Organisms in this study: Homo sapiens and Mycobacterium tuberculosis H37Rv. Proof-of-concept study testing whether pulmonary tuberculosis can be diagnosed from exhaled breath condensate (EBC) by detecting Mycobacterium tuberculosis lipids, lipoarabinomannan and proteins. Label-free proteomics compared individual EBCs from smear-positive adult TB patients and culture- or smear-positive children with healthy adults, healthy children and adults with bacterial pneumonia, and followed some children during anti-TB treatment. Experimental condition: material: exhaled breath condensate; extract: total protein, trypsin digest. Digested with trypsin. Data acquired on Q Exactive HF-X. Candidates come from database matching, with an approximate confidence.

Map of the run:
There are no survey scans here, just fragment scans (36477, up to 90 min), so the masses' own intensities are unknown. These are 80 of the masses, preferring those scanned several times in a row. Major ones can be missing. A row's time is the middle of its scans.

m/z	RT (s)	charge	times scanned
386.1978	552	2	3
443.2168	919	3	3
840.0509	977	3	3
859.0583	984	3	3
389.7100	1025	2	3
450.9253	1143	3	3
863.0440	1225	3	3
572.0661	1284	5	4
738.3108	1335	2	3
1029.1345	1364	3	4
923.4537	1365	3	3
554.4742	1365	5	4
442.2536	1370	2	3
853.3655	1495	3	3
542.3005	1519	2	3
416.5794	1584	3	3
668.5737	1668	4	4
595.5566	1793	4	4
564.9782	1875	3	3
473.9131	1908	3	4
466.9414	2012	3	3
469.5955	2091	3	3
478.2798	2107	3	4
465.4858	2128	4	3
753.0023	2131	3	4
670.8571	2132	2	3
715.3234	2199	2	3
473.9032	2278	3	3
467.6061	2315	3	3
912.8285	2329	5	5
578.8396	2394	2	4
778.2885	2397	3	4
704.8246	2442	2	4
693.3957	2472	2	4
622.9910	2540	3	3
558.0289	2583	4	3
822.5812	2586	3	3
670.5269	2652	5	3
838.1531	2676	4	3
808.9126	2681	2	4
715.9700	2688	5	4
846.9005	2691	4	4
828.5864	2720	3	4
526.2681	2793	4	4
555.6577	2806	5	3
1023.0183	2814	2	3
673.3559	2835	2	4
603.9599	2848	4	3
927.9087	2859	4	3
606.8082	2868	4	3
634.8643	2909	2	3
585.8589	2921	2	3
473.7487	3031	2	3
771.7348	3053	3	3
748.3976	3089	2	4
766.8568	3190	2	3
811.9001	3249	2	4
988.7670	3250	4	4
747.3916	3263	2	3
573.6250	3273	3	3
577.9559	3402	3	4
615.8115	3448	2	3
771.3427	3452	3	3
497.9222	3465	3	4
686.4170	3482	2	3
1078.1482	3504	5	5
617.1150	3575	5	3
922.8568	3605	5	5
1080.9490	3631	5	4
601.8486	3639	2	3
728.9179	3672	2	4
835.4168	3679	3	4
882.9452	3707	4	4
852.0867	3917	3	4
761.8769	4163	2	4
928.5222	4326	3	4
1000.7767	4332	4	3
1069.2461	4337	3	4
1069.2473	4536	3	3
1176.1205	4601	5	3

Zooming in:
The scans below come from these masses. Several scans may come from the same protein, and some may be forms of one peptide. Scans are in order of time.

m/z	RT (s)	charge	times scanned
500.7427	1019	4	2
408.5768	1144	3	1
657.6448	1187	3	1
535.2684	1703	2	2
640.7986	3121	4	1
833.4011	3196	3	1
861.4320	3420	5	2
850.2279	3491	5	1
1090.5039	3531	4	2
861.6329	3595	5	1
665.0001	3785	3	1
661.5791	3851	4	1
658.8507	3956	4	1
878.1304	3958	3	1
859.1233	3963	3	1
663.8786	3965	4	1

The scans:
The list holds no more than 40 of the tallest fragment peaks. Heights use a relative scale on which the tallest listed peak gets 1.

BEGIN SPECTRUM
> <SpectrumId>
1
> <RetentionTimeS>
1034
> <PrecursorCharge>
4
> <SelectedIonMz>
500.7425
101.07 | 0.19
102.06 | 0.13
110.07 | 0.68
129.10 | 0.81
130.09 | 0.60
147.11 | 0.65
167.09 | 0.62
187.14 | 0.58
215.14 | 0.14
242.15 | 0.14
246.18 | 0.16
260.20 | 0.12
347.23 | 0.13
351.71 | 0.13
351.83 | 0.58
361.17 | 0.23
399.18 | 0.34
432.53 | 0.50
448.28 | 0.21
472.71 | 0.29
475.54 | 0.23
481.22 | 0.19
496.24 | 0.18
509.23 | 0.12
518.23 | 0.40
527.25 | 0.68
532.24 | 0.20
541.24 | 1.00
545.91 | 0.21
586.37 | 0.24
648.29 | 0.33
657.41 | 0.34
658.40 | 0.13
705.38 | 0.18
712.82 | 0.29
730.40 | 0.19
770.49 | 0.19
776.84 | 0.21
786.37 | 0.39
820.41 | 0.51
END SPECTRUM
Candidate: H[Carbamidomethyl]TTERDFHVDEQTTVK - very weak; else [Carbamidomethyl]-HTTERDFHVDEQTTVK - very weak; else HTTE[Carbamidomethyl]RDFHVDEQTTVK - very weak; else HTTERD[Carbamidomethyl]FHVDEQTTVK - very weak
These differ only in where the modification sits.
Assignments (top candidate): {"Q immonium": 101.07, "E immonium": 102.06, "H immonium": 110.07, "y1-H2O": 129.10, "y1-NH3": 130.09, "y1": 147.11, "a1": 167.09, "y2": 246.18, "y3": 347.23, "b8(3+)": 361.17, "b6(2+)": 399.18, "b10(3+)": 432.53, "y4": 448.28, "b7(2+)": 472.71, "b11(3+)": 475.54, "prec-H2O(4+)": 496.24, "b12(3+)": 518.23, "b8-H2O(2+)": 532.24, "b8(2+)": 541.24, "b10(2+)": 648.29, "y6": 705.38, "b11(2+)": 712.82, "b12(2+)": 776.84, "y7": 820.41}

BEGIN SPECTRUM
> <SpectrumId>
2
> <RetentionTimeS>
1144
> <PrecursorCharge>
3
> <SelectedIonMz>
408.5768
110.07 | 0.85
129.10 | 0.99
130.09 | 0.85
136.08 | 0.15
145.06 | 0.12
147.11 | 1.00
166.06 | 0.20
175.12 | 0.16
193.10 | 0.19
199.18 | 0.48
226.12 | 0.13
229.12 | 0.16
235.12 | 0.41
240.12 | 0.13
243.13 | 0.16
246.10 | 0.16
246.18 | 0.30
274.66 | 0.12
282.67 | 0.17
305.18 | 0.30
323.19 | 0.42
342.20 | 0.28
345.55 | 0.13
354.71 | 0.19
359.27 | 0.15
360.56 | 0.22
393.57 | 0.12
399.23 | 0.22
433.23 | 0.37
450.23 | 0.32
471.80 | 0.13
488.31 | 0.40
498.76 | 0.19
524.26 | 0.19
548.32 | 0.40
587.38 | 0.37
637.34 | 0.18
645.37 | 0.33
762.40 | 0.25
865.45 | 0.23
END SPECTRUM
Candidate: GSHGK[Carbamidomethyl]IVELVK - moderate; else GSH[Carbamidomethyl]GKIVELVK - very weak
These differ only in where the modification sits.
Assignments (top candidate): {"H immonium": 110.07, "y1-H2O": 129.10, "y1-NH3": 130.09, "b2": 145.06, "y1": 147.11, "internal VE": 229.12, "internal EL": 243.13, "y2": 246.18, "internal IVE": 342.20, "y3": 359.27, "y9(3+)": 360.56, "b8(2+)": 433.23, "y8(2+)": 471.80, "y4": 488.31, "b5": 524.26, "y5": 587.38, "b6": 637.34, "b8": 865.45}

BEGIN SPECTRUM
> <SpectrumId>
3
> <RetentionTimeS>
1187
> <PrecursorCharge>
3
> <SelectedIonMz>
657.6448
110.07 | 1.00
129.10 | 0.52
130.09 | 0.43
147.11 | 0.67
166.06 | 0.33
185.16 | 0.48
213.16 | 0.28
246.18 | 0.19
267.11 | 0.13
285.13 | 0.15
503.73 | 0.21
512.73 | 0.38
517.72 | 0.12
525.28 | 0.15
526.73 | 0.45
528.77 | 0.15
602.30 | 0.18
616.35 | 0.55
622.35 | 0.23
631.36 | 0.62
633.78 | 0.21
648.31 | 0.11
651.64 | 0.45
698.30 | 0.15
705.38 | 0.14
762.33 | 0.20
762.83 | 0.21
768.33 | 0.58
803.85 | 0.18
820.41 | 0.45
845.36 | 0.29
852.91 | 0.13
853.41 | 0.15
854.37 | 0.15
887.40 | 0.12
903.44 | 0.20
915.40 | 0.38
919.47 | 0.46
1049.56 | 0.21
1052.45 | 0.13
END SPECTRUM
Candidate: [Formyl]-HTTERDFHVDEQTTVK - strong
Assignments: {"H immonium": 110.07, "y1-H2O": 129.10, "y1-NH3": 130.09, "y1": 147.11, "b1": 166.06, "y2": 246.18, "b2": 267.11, "internal FH": 285.13, "b8-H2O(2+)": 517.72, "b8(2+)": 526.73, "y9(2+)": 528.77, "y10(2+)": 602.30, "b10(2+)": 633.78, "prec-H2O(3+)": 651.64, "b11(2+)": 698.30, "y6": 705.38, "b12(2+)": 762.33, "b12(2+) isotope": 762.83, "b6": 768.33, "b13-H2O(2+)": 803.85, "y7": 820.41, "y14(2+)": 852.91, "y14(2+) isotope": 853.41, "b14-H2O(2+)": 854.37, "a7": 887.40, "y15(2+)": 903.44, "b7": 915.40, "y8": 919.47, "b8": 1052.45}

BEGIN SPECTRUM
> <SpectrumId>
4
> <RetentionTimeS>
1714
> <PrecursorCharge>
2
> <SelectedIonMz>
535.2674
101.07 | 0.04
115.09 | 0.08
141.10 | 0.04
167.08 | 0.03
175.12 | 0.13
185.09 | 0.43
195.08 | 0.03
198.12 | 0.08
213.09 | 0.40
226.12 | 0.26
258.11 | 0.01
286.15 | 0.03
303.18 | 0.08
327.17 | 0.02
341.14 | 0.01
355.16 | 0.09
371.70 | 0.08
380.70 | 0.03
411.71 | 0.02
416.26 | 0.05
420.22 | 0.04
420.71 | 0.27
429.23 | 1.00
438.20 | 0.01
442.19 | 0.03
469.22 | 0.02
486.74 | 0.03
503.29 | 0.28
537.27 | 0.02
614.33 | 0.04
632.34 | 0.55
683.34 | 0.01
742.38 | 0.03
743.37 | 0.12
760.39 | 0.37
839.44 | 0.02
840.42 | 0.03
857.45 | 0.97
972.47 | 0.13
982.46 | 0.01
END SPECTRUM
Candidate: PDPQESIQR - very strong
Assignments: {"Q immonium": 101.07, "y1": 175.12, "a2": 185.09, "b2-H2O": 195.08, "internal PQ-CO": 198.12, "b2": 213.09, "internal PQ": 226.12, "internal QE": 258.11, "y2-NH3": 286.15, "y2": 303.18, "internal DPQ": 341.14, "internal PQE": 355.16, "y6-H2O(2+)": 371.70, "y6(2+)": 380.70, "y3": 416.26, "y7-H2O(2+)": 420.22, "y7-NH3(2+)": 420.71, "y7(2+)": 429.23, "b4": 438.20, "internal PQES": 442.19, "y8(2+)": 486.74, "y4": 503.29, "y5-H2O": 614.33, "y5": 632.34, "internal PQESIQ": 683.34, "y6-H2O": 742.38, "y6-NH3": 743.37, "y6": 760.39, "y7-H2O": 839.44, "y7-NH3": 840.42, "y7": 857.45, "y8": 972.47}

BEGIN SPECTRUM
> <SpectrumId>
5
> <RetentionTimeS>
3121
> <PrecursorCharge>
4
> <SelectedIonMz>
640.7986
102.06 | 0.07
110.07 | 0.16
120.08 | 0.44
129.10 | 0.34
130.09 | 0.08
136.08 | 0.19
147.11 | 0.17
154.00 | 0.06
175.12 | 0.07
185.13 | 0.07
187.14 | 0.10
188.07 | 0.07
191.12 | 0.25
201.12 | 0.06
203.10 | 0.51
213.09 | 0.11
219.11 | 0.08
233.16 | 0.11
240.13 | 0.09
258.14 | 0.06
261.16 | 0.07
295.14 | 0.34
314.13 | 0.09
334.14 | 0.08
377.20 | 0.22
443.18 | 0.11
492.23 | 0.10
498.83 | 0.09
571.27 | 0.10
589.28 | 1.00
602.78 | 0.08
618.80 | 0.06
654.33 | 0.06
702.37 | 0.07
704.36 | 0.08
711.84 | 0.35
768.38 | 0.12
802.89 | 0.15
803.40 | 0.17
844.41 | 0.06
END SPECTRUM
Candidate: AFDEKLFTFHADIC[Cysteinyl]TLPDTEK - strong
Assignments: {"E immonium": 102.06, "H immonium": 110.07, "F immonium": 120.08, "y1-H2O": 129.10, "y1-NH3": 130.09, "y1": 147.11, "a2": 191.12, "internal PD": 213.09, "b2": 219.11, "internal LF-CO": 233.16, "y2-H2O": 258.14, "internal LF": 261.16, "y5(2+)": 295.14, "internal PDT": 314.13, "b3": 334.14, "y3": 377.20, "internal PDTE": 443.18, "y4": 492.23, "y5-H2O": 571.27, "y5": 589.28, "b10(2+)": 618.80, "b11(2+)": 654.33, "y6": 702.37, "b6": 704.36, "b12(2+)": 711.84, "b13(2+)": 768.38}

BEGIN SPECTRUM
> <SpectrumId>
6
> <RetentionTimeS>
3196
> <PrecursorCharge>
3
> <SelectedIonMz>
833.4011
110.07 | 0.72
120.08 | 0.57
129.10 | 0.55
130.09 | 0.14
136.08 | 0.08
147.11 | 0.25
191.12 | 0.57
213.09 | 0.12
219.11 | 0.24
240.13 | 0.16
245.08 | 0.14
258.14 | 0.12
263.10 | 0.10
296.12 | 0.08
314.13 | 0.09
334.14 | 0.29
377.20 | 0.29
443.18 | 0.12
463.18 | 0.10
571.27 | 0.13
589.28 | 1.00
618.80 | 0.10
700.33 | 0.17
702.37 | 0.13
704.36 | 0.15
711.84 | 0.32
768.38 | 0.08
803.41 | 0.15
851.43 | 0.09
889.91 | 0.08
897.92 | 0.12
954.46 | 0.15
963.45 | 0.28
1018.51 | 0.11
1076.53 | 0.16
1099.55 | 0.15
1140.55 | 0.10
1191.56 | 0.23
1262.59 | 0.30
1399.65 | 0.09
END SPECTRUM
Against scan 5, this peptide measures about 61.98 Da lighter. Recurring here: that scan's b6, b10(2+), b12(2+), b13(2+), y1, y3, y5 and y6.
Candidate: AFDEKLFTFHADIC[Carbamidomethyl]TLPDTEK - very strong
Assignments: {"H immonium": 110.07, "F immonium": 120.08, "y1-H2O": 129.10, "y1-NH3": 130.09, "y1": 147.11, "a2": 191.12, "internal PD": 213.09, "b2": 219.11, "internal DE": 245.08, "y2-H2O": 258.14, "internal FD": 263.10, "internal PDT-H2O": 296.12, "internal PDT": 314.13, "b3": 334.14, "y3": 377.20, "internal PDTE": 443.18, "b4": 463.18, "y5-H2O": 571.27, "y5": 589.28, "b10(2+)": 618.80, "y12(2+)": 700.33, "y6": 702.37, "b6": 704.36, "b12(2+)": 711.84, "b13(2+)": 768.38, "y7": 803.41, "b7": 851.43, "b15-H2O(2+)": 889.91, "y15(2+)": 897.92, "y16(2+)": 954.46, "y8": 963.45, "y17(2+)": 1018.51, "y9": 1076.53, "b9": 1099.55, "y19(2+)": 1140.55, "y10": 1191.56, "y11": 1262.59, "y12": 1399.65}

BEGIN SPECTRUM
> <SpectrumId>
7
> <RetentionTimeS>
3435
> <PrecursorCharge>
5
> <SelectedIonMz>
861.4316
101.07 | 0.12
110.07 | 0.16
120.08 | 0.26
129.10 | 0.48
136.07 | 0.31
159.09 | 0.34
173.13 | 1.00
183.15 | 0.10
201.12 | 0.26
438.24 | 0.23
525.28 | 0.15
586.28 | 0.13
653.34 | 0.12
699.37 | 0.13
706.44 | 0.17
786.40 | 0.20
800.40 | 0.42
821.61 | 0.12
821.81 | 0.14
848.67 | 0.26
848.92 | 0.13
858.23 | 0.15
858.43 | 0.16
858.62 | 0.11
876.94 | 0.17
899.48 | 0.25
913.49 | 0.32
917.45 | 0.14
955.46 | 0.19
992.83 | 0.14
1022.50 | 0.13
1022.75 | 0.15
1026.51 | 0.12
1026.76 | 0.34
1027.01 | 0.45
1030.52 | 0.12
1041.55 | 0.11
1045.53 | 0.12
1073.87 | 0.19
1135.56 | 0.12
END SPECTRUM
Candidate: TVGGKEDVIWELLNH[Carbamidomethyl]AQEHFGKDKPDNFQLFQSPHGK - very weak; else TVGGKEDVIWELLNHAQEH[Carbamidomethyl]FGKDKPDNFQLFQSPHGK - very weak
These differ only in where the modification sits.
Assignments (top candidate): {"Q immonium": 101.07, "H immonium": 110.07, "F immonium": 120.08, "y1-H2O": 129.10, "W immonium": 159.09, "a2": 173.13, "b2": 201.12, "y4": 438.24, "y5": 525.28, "y6": 653.34, "b8": 786.40, "y7": 800.40, "b9": 899.48, "y8": 913.49, "y25(3+)": 992.83, "y26(3+)": 1030.52, "y9": 1041.55, "y18(2+)": 1045.53, "y28(3+)": 1135.56}

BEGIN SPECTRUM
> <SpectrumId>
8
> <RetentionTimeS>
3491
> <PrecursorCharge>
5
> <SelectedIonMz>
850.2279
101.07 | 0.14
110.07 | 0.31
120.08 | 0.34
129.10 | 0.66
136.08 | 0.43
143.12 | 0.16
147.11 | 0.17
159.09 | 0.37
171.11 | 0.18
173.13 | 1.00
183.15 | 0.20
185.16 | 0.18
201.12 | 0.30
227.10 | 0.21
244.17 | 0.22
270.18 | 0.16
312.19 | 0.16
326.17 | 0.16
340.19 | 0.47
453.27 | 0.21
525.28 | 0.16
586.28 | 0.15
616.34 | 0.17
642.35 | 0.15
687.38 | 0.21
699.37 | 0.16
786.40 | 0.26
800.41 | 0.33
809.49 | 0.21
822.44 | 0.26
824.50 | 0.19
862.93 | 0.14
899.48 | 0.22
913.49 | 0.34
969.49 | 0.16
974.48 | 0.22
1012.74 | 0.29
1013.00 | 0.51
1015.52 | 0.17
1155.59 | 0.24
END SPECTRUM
Candidate: TVGGKEDVIWELLNHAQEHFGKDKPDNFQLFQSPHGK selected as M+1 - weak; else TVGGKEDVIWELLN[Deamidated]HAQEHFGKDKPDNFQLFQSPHGK - very weak
Assignments (top candidate): {"Q immonium": 101.07, "H immonium": 110.07, "F immonium": 120.08, "y1-H2O": 129.10, "y1": 147.11, "W immonium": 159.09, "a2": 173.13, "b2": 201.12, "y5": 525.28, "b8": 786.40, "y7": 800.41, "b9": 899.48, "y8": 913.49}

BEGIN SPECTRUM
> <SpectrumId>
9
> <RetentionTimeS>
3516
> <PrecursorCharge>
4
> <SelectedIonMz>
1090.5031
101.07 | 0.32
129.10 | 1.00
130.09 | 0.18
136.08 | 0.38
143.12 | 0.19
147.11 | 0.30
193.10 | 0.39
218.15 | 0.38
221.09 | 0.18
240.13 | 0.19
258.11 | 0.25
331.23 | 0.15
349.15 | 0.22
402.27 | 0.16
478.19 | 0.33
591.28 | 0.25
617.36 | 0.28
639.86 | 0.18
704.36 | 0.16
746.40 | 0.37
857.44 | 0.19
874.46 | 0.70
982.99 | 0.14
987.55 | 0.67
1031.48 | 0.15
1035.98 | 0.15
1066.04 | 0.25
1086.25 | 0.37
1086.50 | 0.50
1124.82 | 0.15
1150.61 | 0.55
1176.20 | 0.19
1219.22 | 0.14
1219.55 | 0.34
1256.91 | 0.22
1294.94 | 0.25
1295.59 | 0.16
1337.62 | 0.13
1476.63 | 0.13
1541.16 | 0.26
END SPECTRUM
Candidate: unassigned

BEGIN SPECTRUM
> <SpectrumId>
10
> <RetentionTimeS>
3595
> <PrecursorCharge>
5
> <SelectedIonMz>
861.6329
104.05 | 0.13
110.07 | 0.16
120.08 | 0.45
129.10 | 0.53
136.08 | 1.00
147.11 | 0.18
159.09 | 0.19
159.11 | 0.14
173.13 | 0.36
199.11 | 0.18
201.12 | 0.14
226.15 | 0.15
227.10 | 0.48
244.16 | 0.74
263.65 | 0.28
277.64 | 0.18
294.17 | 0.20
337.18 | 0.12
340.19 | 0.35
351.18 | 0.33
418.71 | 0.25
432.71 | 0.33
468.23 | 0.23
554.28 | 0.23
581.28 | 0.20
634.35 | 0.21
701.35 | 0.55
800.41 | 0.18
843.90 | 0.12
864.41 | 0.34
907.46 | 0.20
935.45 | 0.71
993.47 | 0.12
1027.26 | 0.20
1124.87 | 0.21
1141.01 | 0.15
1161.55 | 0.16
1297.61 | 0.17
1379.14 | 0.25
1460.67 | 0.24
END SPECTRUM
Candidate: no confident match

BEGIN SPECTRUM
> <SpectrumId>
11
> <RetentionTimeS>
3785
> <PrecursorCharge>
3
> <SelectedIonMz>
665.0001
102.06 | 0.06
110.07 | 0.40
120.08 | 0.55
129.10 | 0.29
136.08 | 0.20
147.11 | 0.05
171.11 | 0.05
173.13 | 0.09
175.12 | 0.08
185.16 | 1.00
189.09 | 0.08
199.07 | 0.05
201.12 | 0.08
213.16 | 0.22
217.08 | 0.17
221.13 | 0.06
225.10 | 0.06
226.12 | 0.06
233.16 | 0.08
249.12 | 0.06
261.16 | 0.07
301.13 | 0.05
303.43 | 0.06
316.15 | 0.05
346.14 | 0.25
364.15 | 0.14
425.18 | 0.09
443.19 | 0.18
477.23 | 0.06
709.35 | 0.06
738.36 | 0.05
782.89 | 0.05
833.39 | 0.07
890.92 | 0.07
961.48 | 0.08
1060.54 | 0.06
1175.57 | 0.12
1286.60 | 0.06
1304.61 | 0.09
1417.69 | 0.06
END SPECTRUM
Candidate: LVDTFLEDVKNLYHSEA - very strong
Assignments: {"E immonium": 102.06, "H immonium": 110.07, "F immonium": 120.08, "Y immonium": 136.08, "a2": 185.16, "internal DT-CO": 189.09, "internal DT-H2O": 199.07, "b2": 213.16, "internal DT": 217.08, "internal TF-CO": 221.13, "internal HS": 225.10, "internal FL-CO": 233.16, "internal TF": 249.12, "internal FL": 261.16, "internal YH": 301.13, "internal VDT": 316.15, "internal DTF-H2O": 346.14, "internal DTF": 364.15, "y4-H2O": 425.18, "y4": 443.19, "internal DTFL": 477.23, "y12(2+)": 709.35, "y13(2+)": 782.89, "y15(2+)": 890.92, "y8": 961.48, "y9": 1060.54, "y10": 1175.57, "y11-H2O": 1286.60, "y11": 1304.61, "y12": 1417.69}

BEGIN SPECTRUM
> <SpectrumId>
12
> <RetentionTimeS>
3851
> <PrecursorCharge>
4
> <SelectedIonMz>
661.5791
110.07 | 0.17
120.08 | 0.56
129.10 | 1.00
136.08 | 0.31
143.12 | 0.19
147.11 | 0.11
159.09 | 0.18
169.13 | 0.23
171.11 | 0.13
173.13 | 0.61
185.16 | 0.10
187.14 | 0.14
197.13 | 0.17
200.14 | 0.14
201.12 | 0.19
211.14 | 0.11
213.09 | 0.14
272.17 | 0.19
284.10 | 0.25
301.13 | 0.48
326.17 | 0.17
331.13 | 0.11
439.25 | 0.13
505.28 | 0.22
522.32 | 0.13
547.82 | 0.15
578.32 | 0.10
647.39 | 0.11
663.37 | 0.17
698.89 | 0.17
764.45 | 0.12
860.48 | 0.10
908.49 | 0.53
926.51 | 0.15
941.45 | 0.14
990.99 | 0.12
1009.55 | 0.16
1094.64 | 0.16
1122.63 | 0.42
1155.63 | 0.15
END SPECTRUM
Candidate: SLFTDVVAEKDLFHC[Cysteinyl]VSFTLPR - very weak
Assignments: {"H immonium": 110.07, "F immonium": 120.08, "a2": 173.13, "b2": 201.12, "y2": 272.17, "y15(2+)": 941.45, "y16(2+)": 990.99}

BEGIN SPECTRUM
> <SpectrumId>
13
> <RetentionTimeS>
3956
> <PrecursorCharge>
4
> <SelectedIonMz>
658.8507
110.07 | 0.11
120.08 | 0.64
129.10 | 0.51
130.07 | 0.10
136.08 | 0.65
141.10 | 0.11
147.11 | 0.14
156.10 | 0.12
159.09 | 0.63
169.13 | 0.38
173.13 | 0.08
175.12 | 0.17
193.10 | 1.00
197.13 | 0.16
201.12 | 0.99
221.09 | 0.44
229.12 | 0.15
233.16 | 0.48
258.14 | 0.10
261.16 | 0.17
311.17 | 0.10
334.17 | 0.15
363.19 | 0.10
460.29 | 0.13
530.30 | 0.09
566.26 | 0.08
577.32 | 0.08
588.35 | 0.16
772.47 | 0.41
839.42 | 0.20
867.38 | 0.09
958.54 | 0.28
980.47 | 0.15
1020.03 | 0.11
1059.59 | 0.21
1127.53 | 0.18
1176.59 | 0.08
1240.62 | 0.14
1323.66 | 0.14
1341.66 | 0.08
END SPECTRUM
Candidate: GYIFIDEAHITEALTWLAQK[Carbamidomethyl]QK - weak
Assignments: {"H immonium": 110.07, "F immonium": 120.08, "y1-H2O": 129.10, "Y immonium": 136.08, "y1": 147.11, "W immonium": 159.09, "a2": 193.10, "internal ID-CO": 201.12, "b2": 221.09, "internal ID": 229.12, "internal IF-CO": 233.16, "y2-NH3": 258.14, "internal IF": 261.16, "b3": 334.17, "y3": 460.29, "y8(2+)": 530.30, "y4": 588.35, "y6": 772.47, "y7": 958.54, "y17(2+)": 1020.03, "y8": 1059.59}

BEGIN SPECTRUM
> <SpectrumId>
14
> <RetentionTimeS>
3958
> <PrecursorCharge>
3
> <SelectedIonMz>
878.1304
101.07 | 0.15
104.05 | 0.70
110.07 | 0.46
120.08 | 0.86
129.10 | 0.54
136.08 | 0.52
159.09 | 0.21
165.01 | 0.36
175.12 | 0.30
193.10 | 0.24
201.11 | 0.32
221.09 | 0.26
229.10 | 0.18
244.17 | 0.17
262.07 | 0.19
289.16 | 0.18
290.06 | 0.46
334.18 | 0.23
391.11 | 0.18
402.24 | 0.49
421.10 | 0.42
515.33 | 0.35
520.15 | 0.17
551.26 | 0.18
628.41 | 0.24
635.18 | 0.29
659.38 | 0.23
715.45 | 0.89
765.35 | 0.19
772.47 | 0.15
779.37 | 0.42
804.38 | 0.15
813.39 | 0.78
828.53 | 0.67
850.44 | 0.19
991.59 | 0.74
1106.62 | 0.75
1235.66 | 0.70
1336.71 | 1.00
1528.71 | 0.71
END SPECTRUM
Candidate: GYIFIDEAHITEALTWLAQK[Carbamidomethyl]QK - very weak
Assignments: {"Q immonium": 101.07, "H immonium": 110.07, "F immonium": 120.08, "y1-H2O": 129.10, "Y immonium": 136.08, "W immonium": 159.09, "a2": 193.10, "b2": 221.09, "b3": 334.18, "y5": 659.38, "y6": 772.47}

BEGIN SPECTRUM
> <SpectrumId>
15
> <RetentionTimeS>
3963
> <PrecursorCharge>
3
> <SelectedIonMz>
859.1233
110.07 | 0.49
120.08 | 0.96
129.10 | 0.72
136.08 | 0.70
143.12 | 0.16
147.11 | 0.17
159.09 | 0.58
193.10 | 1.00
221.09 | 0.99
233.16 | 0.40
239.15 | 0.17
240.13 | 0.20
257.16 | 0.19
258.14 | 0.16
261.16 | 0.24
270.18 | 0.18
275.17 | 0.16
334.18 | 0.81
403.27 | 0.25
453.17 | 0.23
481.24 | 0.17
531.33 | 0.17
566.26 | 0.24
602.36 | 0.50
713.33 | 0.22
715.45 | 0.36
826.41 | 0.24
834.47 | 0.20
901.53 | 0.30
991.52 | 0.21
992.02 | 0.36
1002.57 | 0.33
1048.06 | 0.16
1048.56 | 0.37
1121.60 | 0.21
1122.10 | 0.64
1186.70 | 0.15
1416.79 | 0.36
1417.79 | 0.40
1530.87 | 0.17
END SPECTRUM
Candidate: GYIFIDEAHITEALTWLAQKQK - very strong
Assignments: {"H immonium": 110.07, "F immonium": 120.08, "y1-H2O": 129.10, "Y immonium": 136.08, "y1": 147.11, "W immonium": 159.09, "a2": 193.10, "b2": 221.09, "internal IF-CO": 233.16, "y2-H2O": 257.16, "y2-NH3": 258.14, "internal IF": 261.16, "y2": 275.17, "b3": 334.18, "y3": 403.27, "internal DEAH": 453.17, "b4": 481.24, "y4": 531.33, "y5": 602.36, "y6": 715.45, "y7": 901.53, "y17(2+)": 991.52, "y17(2+) isotope": 992.02, "y8": 1002.57, "y18(2+)": 1048.06, "y18(2+) isotope": 1048.56, "y19(2+)": 1121.60, "y10": 1186.70, "y12": 1416.79, "y12 isotope": 1417.79}

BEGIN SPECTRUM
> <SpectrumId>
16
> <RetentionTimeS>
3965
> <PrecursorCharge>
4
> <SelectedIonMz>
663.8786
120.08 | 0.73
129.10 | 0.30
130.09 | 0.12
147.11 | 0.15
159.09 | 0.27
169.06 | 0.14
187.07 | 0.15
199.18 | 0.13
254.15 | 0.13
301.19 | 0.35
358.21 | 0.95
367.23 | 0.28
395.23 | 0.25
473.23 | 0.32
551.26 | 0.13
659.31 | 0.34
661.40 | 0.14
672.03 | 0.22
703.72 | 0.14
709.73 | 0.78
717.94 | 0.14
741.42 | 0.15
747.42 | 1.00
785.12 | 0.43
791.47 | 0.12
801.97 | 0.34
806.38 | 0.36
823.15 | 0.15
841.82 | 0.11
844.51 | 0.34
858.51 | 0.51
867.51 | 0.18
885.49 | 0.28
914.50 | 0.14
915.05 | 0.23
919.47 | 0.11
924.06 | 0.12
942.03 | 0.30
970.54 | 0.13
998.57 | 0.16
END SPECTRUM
Candidate: EGLLLLSRPDRVTIGLLFWDGPGK - very strong
Assignments: {"F immonium": 120.08, "y1-H2O": 129.10, "y1-NH3": 130.09, "y1": 147.11, "W immonium": 159.09, "b2-H2O": 169.06, "b2": 187.07, "y3": 301.19, "y4": 358.21, "b4-H2O": 395.23, "y5": 473.23, "y6": 659.31, "y18(3+)": 672.03, "y19(3+)": 709.73, "y20(3+)": 747.42, "y21(3+)": 785.12, "b15-H2O(2+)": 801.97, "y7": 806.38, "y23(3+)": 841.82, "b16-H2O(2+)": 858.51, "b16(2+)": 867.51, "b17-H2O(2+)": 915.05, "y8": 919.47, "b17(2+)": 924.06}

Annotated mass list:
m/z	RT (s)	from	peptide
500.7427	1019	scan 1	H[Carbamidomethyl]TTERDFHVDEQTTVK (only a guess)
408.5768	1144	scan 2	GSHGK[Carbamidomethyl]IVELVK (uncertain)
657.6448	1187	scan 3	[Formyl]-HTTERDFHVDEQTTVK
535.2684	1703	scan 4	PDPQESIQR
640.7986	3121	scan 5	AFDEKLFTFHADIC[Cysteinyl]TLPDTEK
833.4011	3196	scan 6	AFDEKLFTFHADIC[Carbamidomethyl]TLPDTEK
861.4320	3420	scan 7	TVGGKEDVIWELLNH[Carbamidomethyl]AQEHFGKDKPDNFQLFQSPHGK (only a guess)
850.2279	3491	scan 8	TVGGKEDVIWELLNHAQEHFGKDKPDNFQLFQSPHGK selected as M+1 (only a guess)
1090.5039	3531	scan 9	not assigned
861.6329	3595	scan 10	not assigned
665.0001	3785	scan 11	LVDTFLEDVKNLYHSEA
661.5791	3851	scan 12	SLFTDVVAEKDLFHC[Cysteinyl]VSFTLPR (only a guess)
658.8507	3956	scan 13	GYIFIDEAHITEALTWLAQK[Carbamidomethyl]QK (only a guess)
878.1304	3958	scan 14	GYIFIDEAHITEALTWLAQK[Carbamidomethyl]QK (only a guess)
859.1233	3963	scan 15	GYIFIDEAHITEALTWLAQKQK
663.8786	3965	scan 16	EGLLLLSRPDRVTIGLLFWDGPGK